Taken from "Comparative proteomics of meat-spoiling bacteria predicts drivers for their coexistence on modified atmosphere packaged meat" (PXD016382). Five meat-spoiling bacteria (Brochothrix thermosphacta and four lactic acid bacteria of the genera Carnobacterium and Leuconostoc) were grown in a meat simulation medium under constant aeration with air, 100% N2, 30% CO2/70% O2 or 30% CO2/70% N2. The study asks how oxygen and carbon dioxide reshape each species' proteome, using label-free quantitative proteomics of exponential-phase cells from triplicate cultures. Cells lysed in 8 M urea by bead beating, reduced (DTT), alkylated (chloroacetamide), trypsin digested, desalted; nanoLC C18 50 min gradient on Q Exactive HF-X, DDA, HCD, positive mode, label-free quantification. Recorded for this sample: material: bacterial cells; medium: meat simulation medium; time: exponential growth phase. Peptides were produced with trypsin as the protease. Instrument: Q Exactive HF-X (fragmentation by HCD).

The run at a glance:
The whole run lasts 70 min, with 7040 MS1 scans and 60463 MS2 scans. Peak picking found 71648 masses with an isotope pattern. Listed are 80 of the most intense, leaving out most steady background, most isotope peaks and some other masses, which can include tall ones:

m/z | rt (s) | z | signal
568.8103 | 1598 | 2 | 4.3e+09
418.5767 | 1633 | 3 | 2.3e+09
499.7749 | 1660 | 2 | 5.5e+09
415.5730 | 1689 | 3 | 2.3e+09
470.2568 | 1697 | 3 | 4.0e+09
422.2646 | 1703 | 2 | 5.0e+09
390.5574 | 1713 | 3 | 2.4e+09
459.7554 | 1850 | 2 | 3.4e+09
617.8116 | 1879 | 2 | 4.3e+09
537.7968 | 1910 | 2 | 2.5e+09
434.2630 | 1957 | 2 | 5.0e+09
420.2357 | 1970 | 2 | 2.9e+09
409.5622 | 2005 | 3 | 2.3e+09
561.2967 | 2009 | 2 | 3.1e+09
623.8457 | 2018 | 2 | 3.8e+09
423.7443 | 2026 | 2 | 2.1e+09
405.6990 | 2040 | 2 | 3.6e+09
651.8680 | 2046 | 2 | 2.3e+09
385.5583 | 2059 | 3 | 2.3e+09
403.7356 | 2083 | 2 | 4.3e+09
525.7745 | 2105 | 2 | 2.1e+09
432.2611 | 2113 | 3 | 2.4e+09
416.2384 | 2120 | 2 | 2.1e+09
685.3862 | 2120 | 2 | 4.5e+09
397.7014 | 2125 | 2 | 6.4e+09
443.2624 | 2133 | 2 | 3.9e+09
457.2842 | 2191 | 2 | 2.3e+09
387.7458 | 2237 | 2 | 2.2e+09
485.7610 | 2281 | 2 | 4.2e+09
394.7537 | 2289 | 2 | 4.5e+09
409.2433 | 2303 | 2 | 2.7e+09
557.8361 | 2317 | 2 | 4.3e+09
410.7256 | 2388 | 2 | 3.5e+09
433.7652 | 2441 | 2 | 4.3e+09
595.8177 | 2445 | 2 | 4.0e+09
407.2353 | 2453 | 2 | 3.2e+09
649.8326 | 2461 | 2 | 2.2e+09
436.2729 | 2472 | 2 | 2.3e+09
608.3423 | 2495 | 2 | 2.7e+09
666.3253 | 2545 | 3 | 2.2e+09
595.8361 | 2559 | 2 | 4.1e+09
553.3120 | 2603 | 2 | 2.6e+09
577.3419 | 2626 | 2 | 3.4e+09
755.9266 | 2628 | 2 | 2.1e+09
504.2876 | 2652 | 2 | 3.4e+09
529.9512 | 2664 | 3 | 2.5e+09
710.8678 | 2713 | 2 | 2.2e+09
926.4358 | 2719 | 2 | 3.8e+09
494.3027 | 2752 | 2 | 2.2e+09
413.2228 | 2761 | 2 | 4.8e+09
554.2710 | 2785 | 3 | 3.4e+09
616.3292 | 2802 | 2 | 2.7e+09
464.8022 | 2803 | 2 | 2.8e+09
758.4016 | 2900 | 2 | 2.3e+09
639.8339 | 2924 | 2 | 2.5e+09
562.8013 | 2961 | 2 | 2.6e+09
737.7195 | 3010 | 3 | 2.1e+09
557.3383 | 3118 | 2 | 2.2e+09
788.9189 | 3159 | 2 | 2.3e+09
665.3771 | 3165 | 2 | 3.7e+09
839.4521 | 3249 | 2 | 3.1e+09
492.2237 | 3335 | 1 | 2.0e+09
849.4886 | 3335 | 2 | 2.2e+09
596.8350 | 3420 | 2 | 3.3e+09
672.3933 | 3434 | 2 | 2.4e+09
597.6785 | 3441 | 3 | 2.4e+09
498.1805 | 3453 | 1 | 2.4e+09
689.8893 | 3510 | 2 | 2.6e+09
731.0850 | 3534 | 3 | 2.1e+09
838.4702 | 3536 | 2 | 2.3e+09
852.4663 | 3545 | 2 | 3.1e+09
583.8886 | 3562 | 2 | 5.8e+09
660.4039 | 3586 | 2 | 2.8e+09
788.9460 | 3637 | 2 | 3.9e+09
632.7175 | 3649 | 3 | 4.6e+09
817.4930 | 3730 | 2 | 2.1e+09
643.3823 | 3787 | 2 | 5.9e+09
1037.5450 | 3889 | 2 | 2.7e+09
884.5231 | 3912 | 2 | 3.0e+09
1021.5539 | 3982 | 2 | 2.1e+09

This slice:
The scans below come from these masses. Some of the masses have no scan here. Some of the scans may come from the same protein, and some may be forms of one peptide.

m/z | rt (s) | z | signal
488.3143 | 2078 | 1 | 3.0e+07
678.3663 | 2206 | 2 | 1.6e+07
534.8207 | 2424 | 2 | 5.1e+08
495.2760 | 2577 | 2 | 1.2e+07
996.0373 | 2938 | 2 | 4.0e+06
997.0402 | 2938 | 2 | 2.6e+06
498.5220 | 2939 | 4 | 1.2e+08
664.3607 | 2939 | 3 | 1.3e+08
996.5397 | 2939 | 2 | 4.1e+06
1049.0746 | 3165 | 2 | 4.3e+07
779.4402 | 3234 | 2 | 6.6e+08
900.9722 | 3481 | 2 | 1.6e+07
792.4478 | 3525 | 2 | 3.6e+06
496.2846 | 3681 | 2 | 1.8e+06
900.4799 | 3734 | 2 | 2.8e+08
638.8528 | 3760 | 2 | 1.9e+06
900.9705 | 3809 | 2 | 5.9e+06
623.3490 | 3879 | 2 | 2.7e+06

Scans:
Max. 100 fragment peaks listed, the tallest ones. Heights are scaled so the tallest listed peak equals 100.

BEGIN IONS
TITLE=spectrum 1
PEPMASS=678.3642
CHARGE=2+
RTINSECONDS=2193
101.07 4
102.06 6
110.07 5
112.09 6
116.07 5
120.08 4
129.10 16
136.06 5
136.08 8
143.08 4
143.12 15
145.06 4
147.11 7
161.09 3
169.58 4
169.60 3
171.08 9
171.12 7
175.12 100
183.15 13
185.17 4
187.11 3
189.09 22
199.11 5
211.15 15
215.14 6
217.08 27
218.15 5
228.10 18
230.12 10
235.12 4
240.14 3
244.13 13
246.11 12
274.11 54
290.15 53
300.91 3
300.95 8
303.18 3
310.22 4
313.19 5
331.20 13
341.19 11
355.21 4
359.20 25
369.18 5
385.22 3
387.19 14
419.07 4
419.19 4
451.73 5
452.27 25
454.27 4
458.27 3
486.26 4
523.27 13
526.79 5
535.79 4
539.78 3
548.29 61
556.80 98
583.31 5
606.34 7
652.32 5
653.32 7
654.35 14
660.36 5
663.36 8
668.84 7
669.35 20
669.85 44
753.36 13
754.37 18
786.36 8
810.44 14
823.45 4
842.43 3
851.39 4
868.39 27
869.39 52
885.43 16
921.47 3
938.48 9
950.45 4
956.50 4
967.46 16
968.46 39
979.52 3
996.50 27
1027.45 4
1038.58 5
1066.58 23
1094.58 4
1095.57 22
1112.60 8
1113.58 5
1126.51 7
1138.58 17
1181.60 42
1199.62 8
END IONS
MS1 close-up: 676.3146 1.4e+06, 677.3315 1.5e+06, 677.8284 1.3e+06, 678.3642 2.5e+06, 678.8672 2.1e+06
Possible identities:
  SGVPIVNNREDR 0.99
Peaks accounted for: y1+ at 175.12 | y2+ at 290.15 | y3+ at 419.19 | y7++ at 451.73 | y9+ at 1112.60 | y9++ at 556.80 | y10++ at 606.34 | b2+ at 145.06 | b3+ at 244.13 | b4+ at 341.19 | b5+ at 454.27 | b10+ at 1066.58 | b11+ at 1181.60 | y6-NH3+ at 786.36 | y7-NH3+ at 885.43 | y9-H2O+ at 1094.58 | y9-NH3+ at 1095.57 | y9-NH3++ at 548.29 | a4+ at 313.19 | a10+ at 1038.58 | parent-H2O++ at 669.35 | parent-NH3++ at 669.85 | internal-PI-CO at 183.15 | internal-PI at 211.15 | internal-VPI at 310.22 | immonium E at 102.06 | immonium R-NH3 at 112.09

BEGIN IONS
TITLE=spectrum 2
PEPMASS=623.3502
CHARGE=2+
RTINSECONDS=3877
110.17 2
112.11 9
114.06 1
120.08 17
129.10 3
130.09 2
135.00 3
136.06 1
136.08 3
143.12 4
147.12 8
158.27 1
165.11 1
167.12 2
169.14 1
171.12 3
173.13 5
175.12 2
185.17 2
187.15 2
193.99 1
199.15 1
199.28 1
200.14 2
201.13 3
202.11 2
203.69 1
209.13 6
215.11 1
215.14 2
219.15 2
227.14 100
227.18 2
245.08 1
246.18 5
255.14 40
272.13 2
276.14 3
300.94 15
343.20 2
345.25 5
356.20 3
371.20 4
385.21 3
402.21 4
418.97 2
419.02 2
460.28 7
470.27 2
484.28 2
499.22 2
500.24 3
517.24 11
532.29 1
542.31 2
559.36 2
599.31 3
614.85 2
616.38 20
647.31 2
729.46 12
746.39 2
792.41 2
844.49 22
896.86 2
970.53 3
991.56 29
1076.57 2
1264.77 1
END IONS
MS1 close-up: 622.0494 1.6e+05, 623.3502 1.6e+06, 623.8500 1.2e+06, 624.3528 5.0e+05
Possible identities:
  [Delta:H(2)C(2)]-DLFDLGVDVVK 0.80
Peaks accounted for: y1+ at 147.12 | y2+ at 246.18 | y3+ at 345.25 | y4+ at 460.28 | y5+ at 559.36 | y6+ at 616.38 | y7+ at 729.46 | y8+ at 844.49 | y9+ at 991.56 | b2+ at 255.14 | b3+ at 402.21 | b4+ at 517.24 | y1-H2O+ at 129.10 | y1-NH3+ at 130.09 | a1+ at 114.06 | a2+ at 227.14 | internal-LG-CO at 143.12 | internal-LG at 171.12 | internal-VV at 199.15 | internal-VD at 215.11 | internal-GVD at 272.13 | internal-GVDV at 371.20 | internal-DLGV at 385.21 | immonium F at 120.08

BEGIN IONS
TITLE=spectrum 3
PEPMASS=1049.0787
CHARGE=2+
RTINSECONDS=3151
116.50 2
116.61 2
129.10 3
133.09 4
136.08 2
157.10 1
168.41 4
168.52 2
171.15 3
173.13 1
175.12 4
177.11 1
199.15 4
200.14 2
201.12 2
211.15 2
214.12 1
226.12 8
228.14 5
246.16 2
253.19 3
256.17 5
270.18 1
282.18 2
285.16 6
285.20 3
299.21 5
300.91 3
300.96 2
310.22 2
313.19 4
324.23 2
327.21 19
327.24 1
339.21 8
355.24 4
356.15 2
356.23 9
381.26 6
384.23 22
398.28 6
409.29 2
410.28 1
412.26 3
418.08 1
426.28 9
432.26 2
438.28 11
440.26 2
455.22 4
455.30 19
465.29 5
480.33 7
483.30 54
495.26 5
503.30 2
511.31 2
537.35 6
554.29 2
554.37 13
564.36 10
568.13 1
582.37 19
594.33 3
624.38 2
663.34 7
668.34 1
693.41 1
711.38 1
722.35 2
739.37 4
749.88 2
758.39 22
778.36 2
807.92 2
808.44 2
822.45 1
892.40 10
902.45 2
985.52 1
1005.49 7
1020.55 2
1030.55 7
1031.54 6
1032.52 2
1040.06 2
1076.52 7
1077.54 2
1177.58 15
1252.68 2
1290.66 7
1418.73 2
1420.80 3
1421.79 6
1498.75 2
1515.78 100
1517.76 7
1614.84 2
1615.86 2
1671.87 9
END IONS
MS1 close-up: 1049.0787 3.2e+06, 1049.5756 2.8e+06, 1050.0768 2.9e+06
Possible identities:
  VVAGVGVPQITAINDC[Carbamidomethyl]ASVAR 0.99
Peaks accounted for: y1+ at 175.12 | y2+ at 246.16 | y4+ at 432.26 | y5+ at 503.30 | y6+ at 663.34 | y7+ at 778.36 | y8+ at 892.40 | y9+ at 1005.49 | y10+ at 1076.52 | y11+ at 1177.58 | y12+ at 1290.66 | y13+ at 1418.73 | y14+ at 1515.78 | y14++ at 758.39 | y15+ at 1614.84 | y15++ at 807.92 | y16+ at 1671.87 | b2+ at 199.15 | b3+ at 270.18 | b4+ at 327.21 | b5+ at 426.28 | b6+ at 483.30 | b7+ at 582.37 | y14-NH3+ at 1498.75 | y14-NH3++ at 749.88 | b6-H2O+ at 465.29 | b7-H2O+ at 564.36 | a2+ at 171.15 | a4+ at 299.21 | a5+ at 398.28 | a6+ at 455.30 | a7+ at 554.37 | parent-H2O++ at 1040.06 | internal-GV-CO at 129.10 | internal-GV at 157.10 | internal-IN-CO at 200.14 | internal-GVG at 214.12 | internal-PQ at 226.12 | internal-IN at 228.14 | internal-VGV at 256.17 | internal-AGVG at 285.16 | internal-GVGV at 313.19 | internal-PQI at 339.21 | internal-VPQI at 438.28 | internal-PQIT at 440.26 | internal-PQITAI at 624.38

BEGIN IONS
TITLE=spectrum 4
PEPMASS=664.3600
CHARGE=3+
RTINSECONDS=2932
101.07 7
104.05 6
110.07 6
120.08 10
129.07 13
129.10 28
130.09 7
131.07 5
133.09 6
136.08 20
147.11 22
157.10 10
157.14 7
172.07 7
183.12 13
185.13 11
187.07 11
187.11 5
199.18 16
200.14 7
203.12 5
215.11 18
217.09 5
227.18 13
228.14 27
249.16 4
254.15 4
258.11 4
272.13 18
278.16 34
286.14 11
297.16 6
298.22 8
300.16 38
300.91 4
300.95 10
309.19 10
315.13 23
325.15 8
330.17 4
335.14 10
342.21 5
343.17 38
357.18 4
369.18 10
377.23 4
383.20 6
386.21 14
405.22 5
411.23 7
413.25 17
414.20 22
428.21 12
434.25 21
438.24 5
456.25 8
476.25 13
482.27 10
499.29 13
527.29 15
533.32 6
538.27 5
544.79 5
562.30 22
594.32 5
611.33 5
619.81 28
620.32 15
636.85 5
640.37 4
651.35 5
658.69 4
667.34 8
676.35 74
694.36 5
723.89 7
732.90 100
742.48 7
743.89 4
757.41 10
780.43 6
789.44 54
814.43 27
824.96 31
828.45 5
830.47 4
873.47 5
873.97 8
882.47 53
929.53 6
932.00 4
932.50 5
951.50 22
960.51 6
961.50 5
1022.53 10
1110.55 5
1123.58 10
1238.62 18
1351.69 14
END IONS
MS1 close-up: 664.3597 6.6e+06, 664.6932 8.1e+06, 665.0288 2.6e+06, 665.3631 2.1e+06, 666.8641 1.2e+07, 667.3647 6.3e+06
Possible identities:
  AGVDALIIDTAHGHSVGVMK 0.99
Peaks accounted for: y1+ at 147.11 | y2+ at 278.16 | y3+ at 377.23 | y4+ at 434.25 | y5+ at 533.32 | y7+ at 757.41 | y8+ at 814.43 | y9+ at 951.50 | y9++ at 476.25 | y10+ at 1022.53 | y11+ at 1123.58 | y11++ at 562.30 | y12+ at 1238.62 | y12++ at 619.81 | y13+ at 1351.69 | y13++ at 676.35 | y14++ at 732.90 | y15++ at 789.44 | y16++ at 824.96 | y17++ at 882.47 | y18++ at 932.00 | y19++ at 960.51 | b2+ at 129.07 | b3+ at 228.14 | b4+ at 343.17 | b5+ at 414.20 | b6+ at 527.29 | b7+ at 640.37 | y1-H2O+ at 129.10 | y1-NH3+ at 130.09 | y13-H2O++ at 667.34 | y14-H2O++ at 723.89 | y15-H2O++ at 780.43 | y17-H2O++ at 873.47 | b4-H2O+ at 325.15 | a2+ at 101.07 | a3+ at 200.14 | a5+ at 386.21 | a6+ at 499.29 | parent-NH3+++ at 658.69 | internal-GV at 157.10 | internal-AL-CO at 157.14 | internal-AL at 185.13 | internal-DA at 187.07 | internal-SV at 187.11 | internal-LI-CO at 199.18 | internal-VD at 215.11 | internal-DT at 217.09 | internal-LI at 227.18 | internal-GVD at 272.13 | internal-VDA at 286.14 | internal-ALI at 298.22 | internal-DAL at 300.16 | internal-IDT at 330.17 | internal-IID at 342.21 | internal-DALI at 413.25 | immonium M at 104.05 | immonium H at 110.07 | y17-H2O++ isotope at 873.97 | y18++ isotope at 932.50

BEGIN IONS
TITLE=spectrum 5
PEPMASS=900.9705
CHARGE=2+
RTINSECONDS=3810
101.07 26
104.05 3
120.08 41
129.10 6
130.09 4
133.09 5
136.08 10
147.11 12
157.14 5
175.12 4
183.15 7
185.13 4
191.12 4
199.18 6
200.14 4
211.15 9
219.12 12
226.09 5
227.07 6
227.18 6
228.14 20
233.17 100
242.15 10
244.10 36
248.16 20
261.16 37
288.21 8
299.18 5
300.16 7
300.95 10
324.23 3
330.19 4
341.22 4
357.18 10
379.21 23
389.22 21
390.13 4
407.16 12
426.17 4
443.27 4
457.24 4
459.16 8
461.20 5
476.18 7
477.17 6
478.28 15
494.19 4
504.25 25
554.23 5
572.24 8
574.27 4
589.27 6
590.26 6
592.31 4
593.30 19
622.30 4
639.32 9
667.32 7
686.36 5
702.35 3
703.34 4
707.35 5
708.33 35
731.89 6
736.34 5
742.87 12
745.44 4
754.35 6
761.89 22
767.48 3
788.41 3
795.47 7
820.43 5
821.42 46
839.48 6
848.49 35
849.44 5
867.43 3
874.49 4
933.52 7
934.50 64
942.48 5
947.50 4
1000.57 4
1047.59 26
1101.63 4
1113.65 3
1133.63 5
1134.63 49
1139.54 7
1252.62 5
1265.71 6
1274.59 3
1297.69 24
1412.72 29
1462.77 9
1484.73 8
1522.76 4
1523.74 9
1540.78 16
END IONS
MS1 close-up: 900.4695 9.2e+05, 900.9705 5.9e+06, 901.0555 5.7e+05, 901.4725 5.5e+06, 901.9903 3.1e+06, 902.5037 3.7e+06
Possible identities:
  FIQDYSILIN[Deamidated]DVMTK 0.99
Peaks accounted for: y1+ at 147.11 | y2+ at 248.16 | y3+ at 379.21 | y4+ at 478.28 | y5+ at 593.30 | y6+ at 708.33 | y7+ at 821.42 | y8+ at 934.50 | y9+ at 1047.59 | y10+ at 1134.63 | y11+ at 1297.69 | y12+ at 1412.72 | y13+ at 1540.78 | b2+ at 261.16 | b3+ at 389.22 | b4+ at 504.25 | b5+ at 667.32 | b6+ at 754.35 | b7+ at 867.43 | y1-H2O+ at 129.10 | y1-NH3+ at 130.09 | y13-H2O+ at 1522.76 | y13-NH3+ at 1523.74 | y13-H2O++ at 761.89 | b6-H2O+ at 736.34 | a2+ at 233.17 | a5+ at 639.32 | internal-IL-CO at 199.18 | internal-IL at 227.18 | internal-IQ at 242.15 | internal-QD at 244.10 | internal-IQD at 357.18 | internal-QDY at 407.16 | internal-LIN[Deamidated]D at 457.24 | internal-QDYS at 494.19 | immonium Q at 101.07 | immonium M at 104.05 | immonium F at 120.08 | immonium Y at 136.08

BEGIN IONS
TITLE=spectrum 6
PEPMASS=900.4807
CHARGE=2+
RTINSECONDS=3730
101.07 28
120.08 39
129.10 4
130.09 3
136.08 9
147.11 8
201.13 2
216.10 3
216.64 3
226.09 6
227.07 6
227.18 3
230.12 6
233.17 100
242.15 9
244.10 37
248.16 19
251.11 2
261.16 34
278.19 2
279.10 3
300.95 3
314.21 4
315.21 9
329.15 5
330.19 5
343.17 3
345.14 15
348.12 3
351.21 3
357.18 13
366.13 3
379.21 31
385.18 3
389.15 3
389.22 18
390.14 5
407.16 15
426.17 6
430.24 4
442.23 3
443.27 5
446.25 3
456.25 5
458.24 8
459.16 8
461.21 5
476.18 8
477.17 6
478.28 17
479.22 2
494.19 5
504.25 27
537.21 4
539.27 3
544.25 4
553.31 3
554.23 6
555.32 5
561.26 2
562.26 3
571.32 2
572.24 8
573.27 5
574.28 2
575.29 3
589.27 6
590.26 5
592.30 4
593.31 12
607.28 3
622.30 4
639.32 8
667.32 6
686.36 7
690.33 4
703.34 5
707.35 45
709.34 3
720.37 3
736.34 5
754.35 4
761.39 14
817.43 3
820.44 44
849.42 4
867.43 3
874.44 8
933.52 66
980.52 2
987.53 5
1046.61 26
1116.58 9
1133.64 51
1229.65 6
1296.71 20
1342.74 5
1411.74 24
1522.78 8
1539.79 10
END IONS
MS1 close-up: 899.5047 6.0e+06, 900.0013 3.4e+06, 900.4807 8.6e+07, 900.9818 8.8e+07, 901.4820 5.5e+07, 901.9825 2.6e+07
Relative to scan 5, the neutral mass is about 0.98 Da lighter. Shared peaks include scan 5's b5+, b6+, b7+, y1+, y2+, y3+, y4+ and y5+. Moved by the same mass: scan 5's y6+ to 707.35, y7+ to 820.44, y8+ to 933.52, y9+ to 1046.61, y10+ to 1133.64.
Possible identities:
  FIQDYSILINDVMTK 0.99
Peaks accounted for: y1+ at 147.11 | y2+ at 248.16 | y3+ at 379.21 | y4+ at 478.28 | y5+ at 593.31 | y6+ at 707.35 | y7+ at 820.44 | y8+ at 933.52 | y9+ at 1046.61 | y10+ at 1133.64 | y11+ at 1296.71 | y12+ at 1411.74 | y13+ at 1539.79 | b2+ at 261.16 | b3+ at 389.22 | b4+ at 504.25 | b5+ at 667.32 | b6+ at 754.35 | b7+ at 867.43 | b8+ at 980.52 | y1-H2O+ at 129.10 | y1-NH3+ at 130.09 | y5-H2O+ at 575.29 | y6-NH3+ at 690.33 | y13-NH3+ at 1522.78 | y13-H2O++ at 761.39 | b6-H2O+ at 736.34 | b7-H2O+ at 849.42 | a2+ at 233.17 | a5+ at 639.32 | internal-SI at 201.13 | internal-QD-CO at 216.10 | internal-IL at 227.18 | internal-IQ at 242.15 | internal-QD at 244.10 | internal-YS at 251.11 | internal-DY at 279.10 | internal-SIL at 314.21 | internal-NDV at 329.15 | internal-IND at 343.17 | internal-DYS-H2O at 348.12 | internal-IQD at 357.18 | internal-DYS at 366.13 | internal-QDY at 407.16 | internal-INDV at 442.23 | internal-LIND at 456.25 | internal-QDYS at 494.19 | immonium Q at 101.07 | immonium F at 120.08 | immonium Y at 136.08
Probably co-isolated: TQDILLEIGLEEMPAK/2 at m/z 900.49, with b2+ at 230.12 | y3+ at 315.21 | b3+ at 345.14 | y4+ at 446.25 | y7+ at 817.43 | y8+ at 874.44 | y9+ at 987.53 | y10+ at 1116.58 | y12+ at 1342.74

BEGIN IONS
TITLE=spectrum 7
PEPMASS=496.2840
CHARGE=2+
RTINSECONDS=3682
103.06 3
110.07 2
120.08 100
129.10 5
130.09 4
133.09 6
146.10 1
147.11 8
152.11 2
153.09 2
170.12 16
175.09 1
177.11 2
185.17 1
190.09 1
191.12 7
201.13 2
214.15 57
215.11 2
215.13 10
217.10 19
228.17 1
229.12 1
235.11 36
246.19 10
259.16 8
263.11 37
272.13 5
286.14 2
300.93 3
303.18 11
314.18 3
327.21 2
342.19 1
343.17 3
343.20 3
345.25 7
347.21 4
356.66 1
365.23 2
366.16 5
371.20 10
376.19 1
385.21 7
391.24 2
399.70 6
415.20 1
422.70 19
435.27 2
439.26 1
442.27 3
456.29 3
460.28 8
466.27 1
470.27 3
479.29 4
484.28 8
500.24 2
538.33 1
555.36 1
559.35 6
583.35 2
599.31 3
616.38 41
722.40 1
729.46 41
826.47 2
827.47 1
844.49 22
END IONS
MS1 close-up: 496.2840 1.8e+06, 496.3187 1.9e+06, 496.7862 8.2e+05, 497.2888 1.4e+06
Possible identities:
  FDLGVDVVK 0.99
Peaks accounted for: y1+ at 147.11 | y2+ at 246.19 | y3+ at 345.25 | y4+ at 460.28 | y5+ at 559.35 | y6+ at 616.38 | y7+ at 729.46 | y7++ at 365.23 | y8+ at 844.49 | b2+ at 263.11 | b3+ at 376.19 | y1-H2O+ at 129.10 | y1-NH3+ at 130.09 | y2-H2O+ at 228.17 | y4-H2O+ at 442.27 | y8-H2O+ at 826.47 | y8-NH3+ at 827.47 | b4-H2O+ at 415.20 | a2+ at 235.11 | internal-DL-CO at 201.13 | internal-VD at 215.11 | internal-DL at 229.12 | internal-GVD at 272.13 | internal-DLG at 286.14 | internal-VDV at 314.18 | internal-GVDV at 371.20 | internal-DLGV at 385.21 | immonium F at 120.08

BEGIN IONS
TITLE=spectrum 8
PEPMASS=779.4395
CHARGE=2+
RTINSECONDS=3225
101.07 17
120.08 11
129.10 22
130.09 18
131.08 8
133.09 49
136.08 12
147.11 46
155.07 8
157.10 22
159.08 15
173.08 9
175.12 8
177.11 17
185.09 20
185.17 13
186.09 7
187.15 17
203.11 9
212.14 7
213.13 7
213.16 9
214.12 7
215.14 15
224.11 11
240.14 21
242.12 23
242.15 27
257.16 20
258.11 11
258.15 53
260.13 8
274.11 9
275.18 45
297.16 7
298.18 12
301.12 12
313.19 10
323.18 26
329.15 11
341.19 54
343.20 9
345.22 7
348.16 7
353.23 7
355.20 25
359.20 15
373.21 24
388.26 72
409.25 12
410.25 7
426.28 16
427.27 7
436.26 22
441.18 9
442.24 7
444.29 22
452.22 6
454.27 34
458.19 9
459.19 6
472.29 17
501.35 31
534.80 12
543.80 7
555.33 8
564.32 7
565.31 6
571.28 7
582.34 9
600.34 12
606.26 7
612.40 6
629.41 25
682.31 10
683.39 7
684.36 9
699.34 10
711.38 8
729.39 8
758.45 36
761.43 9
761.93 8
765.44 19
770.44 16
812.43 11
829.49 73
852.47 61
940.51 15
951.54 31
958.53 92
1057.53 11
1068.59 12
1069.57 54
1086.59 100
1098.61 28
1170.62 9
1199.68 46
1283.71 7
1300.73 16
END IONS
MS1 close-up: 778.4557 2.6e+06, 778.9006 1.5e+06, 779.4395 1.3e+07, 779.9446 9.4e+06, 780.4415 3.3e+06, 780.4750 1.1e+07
Possible identities:
  VGTTLQEAEQILQK 0.99
Peaks accounted for: y1+ at 147.11 | y2+ at 275.18 | y3+ at 388.26 | y4+ at 501.35 | y5+ at 629.41 | y6+ at 758.45 | y7+ at 829.49 | y8+ at 958.53 | y9+ at 1086.59 | y9++ at 543.80 | y10+ at 1199.68 | y11+ at 1300.73 | b2+ at 157.10 | b3+ at 258.15 | b4+ at 359.20 | b5+ at 472.29 | b6+ at 600.34 | b7+ at 729.39 | b10+ at 1057.53 | b11+ at 1170.62 | b12+ at 1283.71 | y1-NH3+ at 130.09 | y2-H2O+ at 257.16 | y9-H2O+ at 1068.59 | y9-NH3+ at 1069.57 | y9-H2O++ at 534.80 | b3-H2O+ at 240.14 | b4-H2O+ at 341.19 | b5-H2O+ at 454.27 | b6-H2O+ at 582.34 | b7-H2O+ at 711.38 | a2+ at 129.10 | a5+ at 444.29 | parent-H2O++ at 770.44 | internal-TT-H2O at 185.09 | internal-TL-CO at 187.15 | internal-TT at 203.11 | internal-TL at 215.14 | internal-GTT-H2O at 242.12 | internal-LQ at 242.15 | internal-QE at 258.11 | internal-GTT at 260.13 | internal-QEA at 329.15 | internal-TLQ at 343.20 | internal-GTTL at 373.21 | internal-LQEA at 442.24 | internal-QEAE at 458.19 | immonium Q at 101.07
Probably co-isolated: SADGQFVSGGSILYR/2 at m/z 778.90, with b2+ at 159.08 | b3+ at 274.11 | b5+ at 459.19 | b6+ at 606.26 | y7+ at 765.44 | y8+ at 852.47 | y9+ at 951.54 | y10+ at 1098.61

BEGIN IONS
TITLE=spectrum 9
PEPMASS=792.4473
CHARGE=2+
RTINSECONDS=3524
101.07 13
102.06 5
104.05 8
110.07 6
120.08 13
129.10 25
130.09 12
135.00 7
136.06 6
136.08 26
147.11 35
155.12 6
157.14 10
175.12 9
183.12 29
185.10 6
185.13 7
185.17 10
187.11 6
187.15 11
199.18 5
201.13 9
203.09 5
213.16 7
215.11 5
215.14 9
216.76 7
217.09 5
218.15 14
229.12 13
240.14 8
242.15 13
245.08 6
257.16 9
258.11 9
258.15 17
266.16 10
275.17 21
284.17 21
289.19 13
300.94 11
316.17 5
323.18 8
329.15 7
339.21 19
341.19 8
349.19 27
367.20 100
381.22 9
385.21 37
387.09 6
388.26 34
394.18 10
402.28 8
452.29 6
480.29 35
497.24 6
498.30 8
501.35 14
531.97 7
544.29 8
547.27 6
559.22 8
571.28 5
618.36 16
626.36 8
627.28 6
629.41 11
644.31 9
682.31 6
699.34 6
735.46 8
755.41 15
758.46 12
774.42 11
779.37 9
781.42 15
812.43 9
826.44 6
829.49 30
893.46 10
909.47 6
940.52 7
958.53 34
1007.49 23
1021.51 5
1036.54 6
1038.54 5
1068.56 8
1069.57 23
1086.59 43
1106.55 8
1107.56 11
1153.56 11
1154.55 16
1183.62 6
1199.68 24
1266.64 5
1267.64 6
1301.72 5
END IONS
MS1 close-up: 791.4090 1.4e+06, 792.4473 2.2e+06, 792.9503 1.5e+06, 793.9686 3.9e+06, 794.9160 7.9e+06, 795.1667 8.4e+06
Against scan 8, this peptide measures about 26.02 Da heavier. The peaks in common include scan 8's y2+, y3+, y4+, y5+, y7+, y8+, y9+ and y10+. Moved by the same mass: scan 8's b2+ to 183.12, b3+ to 284.17, b4+ to 385.21, b5+ to 498.30, b6+ to 626.36.
Possible identities:
  [Delta:H(2)C(2)]-VGTTLQEAEQILQK 0.90
Peaks accounted for: y1+ at 147.11 | y2+ at 275.17 | y3+ at 388.26 | y4+ at 501.35 | y5+ at 629.41 | y7+ at 829.49 | y8+ at 958.53 | y9+ at 1086.59 | y10+ at 1199.68 | b2+ at 183.12 | b3+ at 284.17 | b4+ at 385.21 | b5+ at 498.30 | b6+ at 626.36 | b7+ at 755.41 | b8+ at 826.44 | y1-H2O+ at 129.10 | y1-NH3+ at 130.09 | y2-H2O+ at 257.16 | y2-NH3+ at 258.15 | y8-H2O+ at 940.52 | y9-NH3+ at 1069.57 | b3-H2O+ at 266.16 | b4-H2O+ at 367.20 | b5-H2O+ at 480.29 | a2+ at 155.12 | internal-TL-CO at 187.15 | internal-TL at 215.14 | internal-LQ at 242.15 | internal-QE at 258.11 | internal-QEA at 329.15 | immonium Q at 101.07 | immonium E at 102.06

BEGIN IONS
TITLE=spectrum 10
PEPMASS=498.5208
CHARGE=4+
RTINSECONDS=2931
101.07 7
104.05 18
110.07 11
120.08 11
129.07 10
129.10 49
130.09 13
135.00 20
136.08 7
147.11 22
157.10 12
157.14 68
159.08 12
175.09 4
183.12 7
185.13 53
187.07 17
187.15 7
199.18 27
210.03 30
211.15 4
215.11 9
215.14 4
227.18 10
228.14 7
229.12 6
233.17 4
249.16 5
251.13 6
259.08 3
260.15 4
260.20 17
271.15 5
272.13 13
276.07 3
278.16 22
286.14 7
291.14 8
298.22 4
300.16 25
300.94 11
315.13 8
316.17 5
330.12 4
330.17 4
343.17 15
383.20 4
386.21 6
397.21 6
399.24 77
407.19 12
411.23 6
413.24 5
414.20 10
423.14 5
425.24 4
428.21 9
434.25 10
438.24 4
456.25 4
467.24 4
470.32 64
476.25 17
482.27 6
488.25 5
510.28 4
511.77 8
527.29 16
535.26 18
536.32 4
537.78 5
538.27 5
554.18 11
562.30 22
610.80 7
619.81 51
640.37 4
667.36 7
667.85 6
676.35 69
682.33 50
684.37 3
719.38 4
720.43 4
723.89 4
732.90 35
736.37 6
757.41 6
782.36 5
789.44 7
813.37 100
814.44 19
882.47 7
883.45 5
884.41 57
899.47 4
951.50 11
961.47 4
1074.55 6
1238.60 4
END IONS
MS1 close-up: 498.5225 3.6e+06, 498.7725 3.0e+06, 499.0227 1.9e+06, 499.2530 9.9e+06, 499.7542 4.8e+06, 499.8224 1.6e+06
Same neutral mass as scan 4, at another charge and at about the same time. Recurring here: that scan's y9++, y11++, y12+, y12++, y13++, y14++, y15++ and y17++.
Possible identities:
  AGVDALIIDTAHGHSVGVMK 0.99
Peaks accounted for: y1+ at 147.11 | y2+ at 278.16 | y4+ at 434.25 | y7+ at 757.41 | y8+ at 814.44 | y9+ at 951.50 | y9++ at 476.25 | y10++ at 511.77 | y11++ at 562.30 | y12+ at 1238.60 | y12++ at 619.81 | y13++ at 676.35 | y14++ at 732.90 | y15++ at 789.44 | y17++ at 882.47 | b2+ at 129.07 | b3+ at 228.14 | b4+ at 343.17 | b5+ at 414.20 | b6+ at 527.29 | b7+ at 640.37 | y1-H2O+ at 129.10 | y1-NH3+ at 130.09 | y2-H2O+ at 260.15 | y9-H2O++ at 467.24 | y12-H2O++ at 610.80 | y14-H2O++ at 723.89 | a2+ at 101.07 | a5+ at 386.21 | internal-GVD at 272.13 | internal-VDA at 286.14 | internal-ALI at 298.22 | internal-DAL at 300.16 | internal-IDT at 330.17 | internal-DALI at 413.24 | immonium M at 104.05 | immonium H at 110.07

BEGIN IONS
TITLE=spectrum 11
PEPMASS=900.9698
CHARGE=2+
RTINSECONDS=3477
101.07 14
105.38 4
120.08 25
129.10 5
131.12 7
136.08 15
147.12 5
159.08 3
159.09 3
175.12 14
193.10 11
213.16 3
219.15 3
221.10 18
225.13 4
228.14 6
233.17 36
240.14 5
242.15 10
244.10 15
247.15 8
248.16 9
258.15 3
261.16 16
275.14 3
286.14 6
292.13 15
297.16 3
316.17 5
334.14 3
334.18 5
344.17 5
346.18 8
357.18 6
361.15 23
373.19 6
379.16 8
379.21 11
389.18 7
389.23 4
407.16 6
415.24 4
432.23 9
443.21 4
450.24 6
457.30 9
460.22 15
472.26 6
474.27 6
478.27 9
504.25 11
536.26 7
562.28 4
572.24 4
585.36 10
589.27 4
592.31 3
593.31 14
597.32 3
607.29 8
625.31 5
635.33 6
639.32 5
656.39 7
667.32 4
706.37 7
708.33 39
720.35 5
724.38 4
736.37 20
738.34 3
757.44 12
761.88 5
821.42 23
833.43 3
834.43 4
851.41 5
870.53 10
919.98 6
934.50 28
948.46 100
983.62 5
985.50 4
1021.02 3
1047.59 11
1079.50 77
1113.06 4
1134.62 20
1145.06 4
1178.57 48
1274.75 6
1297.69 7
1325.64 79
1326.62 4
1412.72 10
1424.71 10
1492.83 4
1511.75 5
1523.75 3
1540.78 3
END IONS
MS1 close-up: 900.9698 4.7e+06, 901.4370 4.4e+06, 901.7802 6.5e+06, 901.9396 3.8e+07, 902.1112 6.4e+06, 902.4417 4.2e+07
The same precursor as scan 5, but 6 min earlier. The peaks in common include that scan's y6+, y7+, y8+, y9+, y10+, y11+, y12+ and y13+.
Possible identities:
  FIQDYSILIN[Deamidated]DVMTK 0.99
Peaks accounted for: y1+ at 147.12 | y2+ at 248.16 | y3+ at 379.21 | y4+ at 478.27 | y5+ at 593.31 | y6+ at 708.33 | y7+ at 821.42 | y8+ at 934.50 | y9+ at 1047.59 | y10+ at 1134.62 | y11+ at 1297.69 | y12+ at 1412.72 | y13+ at 1540.78 | b2+ at 261.16 | b3+ at 389.23 | b4+ at 504.25 | b5+ at 667.32 | y1-H2O+ at 129.10 | y13-NH3+ at 1523.75 | y13-H2O++ at 761.88 | a2+ at 233.17 | a5+ at 639.32 | internal-IQD at 357.18 | internal-QDY at 407.16 | immonium Q at 101.07 | immonium F at 120.08 | immonium Y at 136.08

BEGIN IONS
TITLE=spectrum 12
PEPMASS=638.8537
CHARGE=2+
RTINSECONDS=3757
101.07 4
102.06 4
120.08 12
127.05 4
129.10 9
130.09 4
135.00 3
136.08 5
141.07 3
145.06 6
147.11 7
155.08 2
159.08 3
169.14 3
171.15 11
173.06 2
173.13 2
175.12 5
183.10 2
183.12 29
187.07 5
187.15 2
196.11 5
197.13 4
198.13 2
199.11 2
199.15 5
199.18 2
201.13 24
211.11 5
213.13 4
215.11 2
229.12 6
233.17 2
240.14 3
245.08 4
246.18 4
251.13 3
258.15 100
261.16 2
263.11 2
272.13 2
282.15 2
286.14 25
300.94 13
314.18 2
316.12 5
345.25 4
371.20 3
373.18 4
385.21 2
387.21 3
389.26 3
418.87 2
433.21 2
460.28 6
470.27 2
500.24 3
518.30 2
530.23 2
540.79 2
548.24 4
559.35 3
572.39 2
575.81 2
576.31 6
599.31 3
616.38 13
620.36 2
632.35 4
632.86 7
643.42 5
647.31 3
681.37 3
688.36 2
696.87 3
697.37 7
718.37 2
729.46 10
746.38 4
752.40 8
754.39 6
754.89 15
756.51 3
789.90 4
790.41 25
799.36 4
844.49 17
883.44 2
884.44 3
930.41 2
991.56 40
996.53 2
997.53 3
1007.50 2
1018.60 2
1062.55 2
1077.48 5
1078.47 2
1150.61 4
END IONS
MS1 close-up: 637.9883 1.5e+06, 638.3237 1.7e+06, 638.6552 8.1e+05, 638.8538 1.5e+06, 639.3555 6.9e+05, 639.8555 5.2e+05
Against scan 7, the neutral mass is about 285.14 Da heavier. The peaks in common include scan 7's y1+, y2+, y3+, y4+, y5+, y6+, y7+ and y8+. Moved by the same mass: scan 7's b2+ to 548.24 (b4+ here).
Possible identities:
  [Carbamidomethyl]-DLFDLGVDVVK 0.75
  D[Carbamidomethyl]LFDLGVDVVK 0.10
Peaks accounted for (best match): y1+ at 147.11 | y2+ at 246.18 | y3+ at 345.25 | y4+ at 460.28 | y5+ at 559.35 | y6+ at 616.38 | y7+ at 729.46 | y8+ at 844.49 | y9+ at 991.56 | b1+ at 173.06 | b2+ at 286.14 | b3+ at 433.21 | b4+ at 548.24 | y1-H2O+ at 129.10 | y1-NH3+ at 130.09 | b4-H2O+ at 530.23 | a1+ at 145.06 | a2+ at 258.15 | internal-VV-CO at 171.15 | internal-VV at 199.15 | internal-DL-CO at 201.13 | internal-VD at 215.11 | internal-DL at 229.12 | internal-LF-CO at 233.17 | internal-LF at 261.16 | internal-FD at 263.11 | internal-GVD at 272.13 | internal-VDV at 314.18 | internal-GVDV at 371.20 | internal-DLGV at 385.21 | immonium F at 120.08

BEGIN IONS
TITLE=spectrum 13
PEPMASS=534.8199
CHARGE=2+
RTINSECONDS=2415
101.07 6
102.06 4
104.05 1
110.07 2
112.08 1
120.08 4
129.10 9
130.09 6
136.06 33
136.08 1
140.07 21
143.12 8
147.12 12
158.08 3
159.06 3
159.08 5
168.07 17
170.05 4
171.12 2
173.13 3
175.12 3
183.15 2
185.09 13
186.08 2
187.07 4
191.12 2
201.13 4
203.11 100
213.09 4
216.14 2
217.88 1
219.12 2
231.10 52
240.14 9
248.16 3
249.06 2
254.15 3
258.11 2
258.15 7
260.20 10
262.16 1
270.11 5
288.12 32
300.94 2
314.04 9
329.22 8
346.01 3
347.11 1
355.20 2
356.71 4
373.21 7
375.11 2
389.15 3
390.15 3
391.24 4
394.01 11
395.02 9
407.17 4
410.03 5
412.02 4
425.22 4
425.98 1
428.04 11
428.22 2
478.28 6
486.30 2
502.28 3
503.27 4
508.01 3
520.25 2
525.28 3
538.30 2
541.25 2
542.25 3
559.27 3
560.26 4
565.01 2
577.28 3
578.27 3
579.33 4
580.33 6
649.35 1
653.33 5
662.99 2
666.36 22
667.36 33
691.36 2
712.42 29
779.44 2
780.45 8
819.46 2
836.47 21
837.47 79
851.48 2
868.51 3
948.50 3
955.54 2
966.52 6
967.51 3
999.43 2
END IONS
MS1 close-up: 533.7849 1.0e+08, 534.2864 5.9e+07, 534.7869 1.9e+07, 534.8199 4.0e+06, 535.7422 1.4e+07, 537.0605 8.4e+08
Possible identities:
  ISGVPIVNNR 0.90
Peaks accounted for: y1+ at 175.12 | y4+ at 502.28 | y6+ at 712.42 | y6++ at 356.71 | y8+ at 868.51 | y9+ at 955.54 | y9++ at 478.28 | b2+ at 201.13 | b3+ at 258.15 | y8-NH3+ at 851.48 | b3-H2O+ at 240.14 | a2+ at 173.13
Probably co-isolated: TEGISTSMIK/2 at m/z 533.79, with y1+ at 147.12 | b2+ at 231.10 | y2+ at 260.20 | b3+ at 288.12 | y3+ at 391.24 | y6+ at 666.36 | y7+ at 779.44 | y8+ at 836.47

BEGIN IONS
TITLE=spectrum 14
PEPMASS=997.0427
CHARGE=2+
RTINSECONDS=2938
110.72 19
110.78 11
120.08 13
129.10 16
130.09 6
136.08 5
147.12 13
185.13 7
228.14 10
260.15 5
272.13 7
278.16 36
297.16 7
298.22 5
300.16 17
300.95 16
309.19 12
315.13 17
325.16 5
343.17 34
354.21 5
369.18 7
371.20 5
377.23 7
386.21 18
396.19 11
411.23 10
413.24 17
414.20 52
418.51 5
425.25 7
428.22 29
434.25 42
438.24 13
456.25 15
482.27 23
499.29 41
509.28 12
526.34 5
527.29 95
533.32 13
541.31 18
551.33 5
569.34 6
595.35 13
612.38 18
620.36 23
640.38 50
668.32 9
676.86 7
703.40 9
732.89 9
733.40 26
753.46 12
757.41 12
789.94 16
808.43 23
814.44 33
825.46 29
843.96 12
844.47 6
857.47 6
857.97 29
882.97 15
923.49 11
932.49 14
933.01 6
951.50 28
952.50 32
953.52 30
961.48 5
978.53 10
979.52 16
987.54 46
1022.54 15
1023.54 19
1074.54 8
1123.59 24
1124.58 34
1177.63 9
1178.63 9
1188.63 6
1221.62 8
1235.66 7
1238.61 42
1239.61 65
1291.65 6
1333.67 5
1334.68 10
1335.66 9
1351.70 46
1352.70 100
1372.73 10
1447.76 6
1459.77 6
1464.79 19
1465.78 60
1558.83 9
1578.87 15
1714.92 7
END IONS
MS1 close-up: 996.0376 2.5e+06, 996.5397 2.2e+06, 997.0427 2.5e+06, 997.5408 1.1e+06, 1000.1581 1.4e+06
Possible identities:
  AGVDALIIDTAHGHSVGVMK at M+2 0.99
Peaks accounted for: y1+ at 147.12 | y2+ at 278.16 | y3+ at 377.23 | y4+ at 434.25 | y5+ at 533.32 | y6+ at 620.36 | y7+ at 757.41 | y8+ at 814.44 | y9+ at 951.50 | y10+ at 1022.54 | y11+ at 1123.59 | y12+ at 1238.61 | y13+ at 1351.70 | y14+ at 1464.79 | y14++ at 732.89 | b3+ at 228.14 | b4+ at 343.17 | b5+ at 414.20 | b6+ at 527.29 | b7+ at 640.38 | b8+ at 753.46 | b12+ at 1177.63 | b18++ at 857.47 | y1-H2O+ at 129.10 | y1-NH3+ at 130.09 | y2-H2O+ at 260.15 | y13-NH3+ at 1334.68 | y14-NH3+ at 1447.76 | y18-NH3++ at 923.49 | b4-H2O+ at 325.16 | b5-H2O+ at 396.19 | b6-H2O+ at 509.28 | a5+ at 386.21 | a6+ at 499.29 | a7+ at 612.38 | internal-GVD at 272.13 | internal-ALI at 298.22 | internal-DAL at 300.16 | internal-DALI at 413.24 | y14++ isotope at 733.40 | b18++ isotope at 857.97 | y9+ isotope at 952.50 | y10+ isotope at 1023.54 | y11+ isotope at 1124.58 | b12+ isotope at 1178.63 | y12+ isotope at 1239.61 | y13+ isotope at 1352.70 | y14+ isotope at 1465.78

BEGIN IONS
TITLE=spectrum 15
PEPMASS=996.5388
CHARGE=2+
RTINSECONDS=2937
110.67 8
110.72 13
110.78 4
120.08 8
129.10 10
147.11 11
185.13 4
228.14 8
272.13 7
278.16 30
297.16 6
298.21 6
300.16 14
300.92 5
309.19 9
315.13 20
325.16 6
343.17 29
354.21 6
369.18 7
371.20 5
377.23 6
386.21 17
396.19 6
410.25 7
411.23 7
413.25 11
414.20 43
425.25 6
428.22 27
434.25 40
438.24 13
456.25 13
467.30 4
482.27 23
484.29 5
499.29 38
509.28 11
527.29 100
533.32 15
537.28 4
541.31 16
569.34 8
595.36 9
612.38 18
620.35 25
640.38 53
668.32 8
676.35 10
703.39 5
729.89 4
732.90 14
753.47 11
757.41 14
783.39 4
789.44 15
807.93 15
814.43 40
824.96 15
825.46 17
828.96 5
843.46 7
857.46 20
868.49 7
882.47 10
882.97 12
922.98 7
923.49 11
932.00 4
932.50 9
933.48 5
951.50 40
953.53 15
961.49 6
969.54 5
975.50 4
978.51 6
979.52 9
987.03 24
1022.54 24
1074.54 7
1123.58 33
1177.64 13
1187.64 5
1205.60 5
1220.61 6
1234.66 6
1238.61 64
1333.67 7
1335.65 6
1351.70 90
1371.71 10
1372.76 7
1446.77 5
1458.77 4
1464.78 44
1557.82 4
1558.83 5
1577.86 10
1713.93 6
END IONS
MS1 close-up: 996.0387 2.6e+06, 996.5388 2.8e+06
Possible identities:
  AGVDALIIDTAHGHSVGVMK at M+1 0.99
Peaks accounted for: y1+ at 147.11 | y2+ at 278.16 | y3+ at 377.23 | y4+ at 434.25 | y5+ at 533.32 | y6+ at 620.35 | y7+ at 757.41 | y8+ at 814.43 | y9+ at 951.50 | y10+ at 1022.54 | y11+ at 1123.58 | y12+ at 1238.61 | y13+ at 1351.70 | y13++ at 676.35 | y14+ at 1464.78 | y14++ at 732.90 | y15+ at 1577.86 | y15++ at 789.44 | y16++ at 824.96 | y17++ at 882.47 | y18++ at 932.00 | b3+ at 228.14 | b4+ at 343.17 | b5+ at 414.20 | b6+ at 527.29 | b7+ at 640.38 | b8+ at 753.47 | b9+ at 868.49 | b10+ at 969.54 | b12+ at 1177.64 | b13+ at 1234.66 | b14+ at 1371.71 | b15+ at 1458.77 | b16+ at 1557.82 | b17++ at 807.93 | b18+ at 1713.93 | b18++ at 857.46 | b19++ at 922.98 | y1-H2O+ at 129.10 | y9-H2O+ at 933.48 | y13-H2O+ at 1333.67 | y14-H2O+ at 1446.77 | y18-NH3++ at 923.49 | b4-H2O+ at 325.16 | b5-H2O+ at 396.19 | b6-H2O+ at 509.28 | a5+ at 386.21 | a6+ at 499.29 | a7+ at 612.38 | parent-H2O++ at 987.03 | internal-AL at 185.13 | internal-GVD at 272.13 | internal-ALI at 298.21 | internal-DAL at 300.16 | internal-DALI at 413.25 | y16++ isotope at 825.46 | y17++ isotope at 882.97 | b16+ isotope at 1558.83

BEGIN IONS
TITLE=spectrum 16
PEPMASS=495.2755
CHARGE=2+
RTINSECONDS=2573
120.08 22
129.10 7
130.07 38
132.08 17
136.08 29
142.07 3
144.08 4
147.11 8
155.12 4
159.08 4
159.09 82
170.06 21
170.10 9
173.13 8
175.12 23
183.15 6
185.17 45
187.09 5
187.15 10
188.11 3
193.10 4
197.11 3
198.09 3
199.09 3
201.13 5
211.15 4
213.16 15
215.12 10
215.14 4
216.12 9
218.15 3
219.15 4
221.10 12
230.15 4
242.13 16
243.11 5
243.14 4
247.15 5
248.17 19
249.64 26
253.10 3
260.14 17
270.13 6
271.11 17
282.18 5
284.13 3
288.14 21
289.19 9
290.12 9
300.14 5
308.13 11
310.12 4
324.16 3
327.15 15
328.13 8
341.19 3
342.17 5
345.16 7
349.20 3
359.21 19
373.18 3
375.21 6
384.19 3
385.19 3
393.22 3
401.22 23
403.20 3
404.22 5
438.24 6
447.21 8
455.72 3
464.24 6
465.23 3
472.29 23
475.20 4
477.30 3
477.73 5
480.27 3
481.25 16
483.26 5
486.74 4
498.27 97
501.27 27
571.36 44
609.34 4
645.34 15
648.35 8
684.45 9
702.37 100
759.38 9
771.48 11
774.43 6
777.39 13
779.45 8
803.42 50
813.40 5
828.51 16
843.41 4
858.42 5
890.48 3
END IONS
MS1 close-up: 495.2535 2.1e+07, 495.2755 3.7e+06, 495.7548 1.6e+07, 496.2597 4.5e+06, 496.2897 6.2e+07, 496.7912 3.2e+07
Possible identities:
  VIEFPN[Deamidated]AAK 0.90
Peaks accounted for: y1+ at 147.11 | y2+ at 218.15 | y3+ at 289.19 | y4+ at 404.22 | y5+ at 501.27 | y6+ at 648.35 | y7+ at 777.39 | y8+ at 890.48 | b2+ at 213.16 | y1-H2O+ at 129.10 | y2-NH3+ at 201.13 | y7-H2O+ at 759.38 | a2+ at 185.17 | immonium F at 120.08

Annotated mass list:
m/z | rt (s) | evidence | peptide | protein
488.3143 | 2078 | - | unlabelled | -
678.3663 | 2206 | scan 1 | SGVPIVNNREDR | guaB
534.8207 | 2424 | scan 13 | ISGVPIVNNR | guaB
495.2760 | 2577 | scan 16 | VIEFPN[Deamidated]AAK | guaB
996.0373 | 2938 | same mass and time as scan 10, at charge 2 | AGVDALIIDTAHGHSVGVMK | guaB
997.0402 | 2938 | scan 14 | AGVDALIIDTAHGHSVGVMK at M+2 | guaB
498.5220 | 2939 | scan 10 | AGVDALIIDTAHGHSVGVMK | guaB
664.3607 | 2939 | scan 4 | AGVDALIIDTAHGHSVGVMK | guaB
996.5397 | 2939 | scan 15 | AGVDALIIDTAHGHSVGVMK at M+1 | guaB
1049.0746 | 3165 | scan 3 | VVAGVGVPQITAINDC[Carbamidomethyl]ASVAR | guaB
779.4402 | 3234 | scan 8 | VGTTLQEAEQILQK | guaB
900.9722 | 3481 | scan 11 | FIQDYSILIN[Deamidated]DVMTK | guaB
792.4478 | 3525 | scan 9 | [Delta:H(2)C(2)]-VGTTLQEAEQILQK | guaB
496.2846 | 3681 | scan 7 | FDLGVDVVK | guaB
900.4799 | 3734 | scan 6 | FIQDYSILINDVMTK | guaB
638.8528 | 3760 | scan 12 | [Carbamidomethyl]-DLFDLGVDVVK (site uncertain) | guaB
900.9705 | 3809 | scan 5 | FIQDYSILIN[Deamidated]DVMTK | guaB
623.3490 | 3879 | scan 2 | [Delta:H(2)C(2)]-DLFDLGVDVVK (uncertain) | guaB, if the peptide is right

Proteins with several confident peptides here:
- Scans 1, 3, 4, 5, 6, 7, 8, 9, 10, 11, 12, 13, 14, 15 and 16: 9 peptides of Inosine-5'-monophosphate dehydrogenase (guaB, A0A1D2KFH5). These scans cover residues 120-132, 145-159, 167-180, 207-215, 243-262, 289-299 and 312-332 of its 491 residues. Scan 2 may belong here too.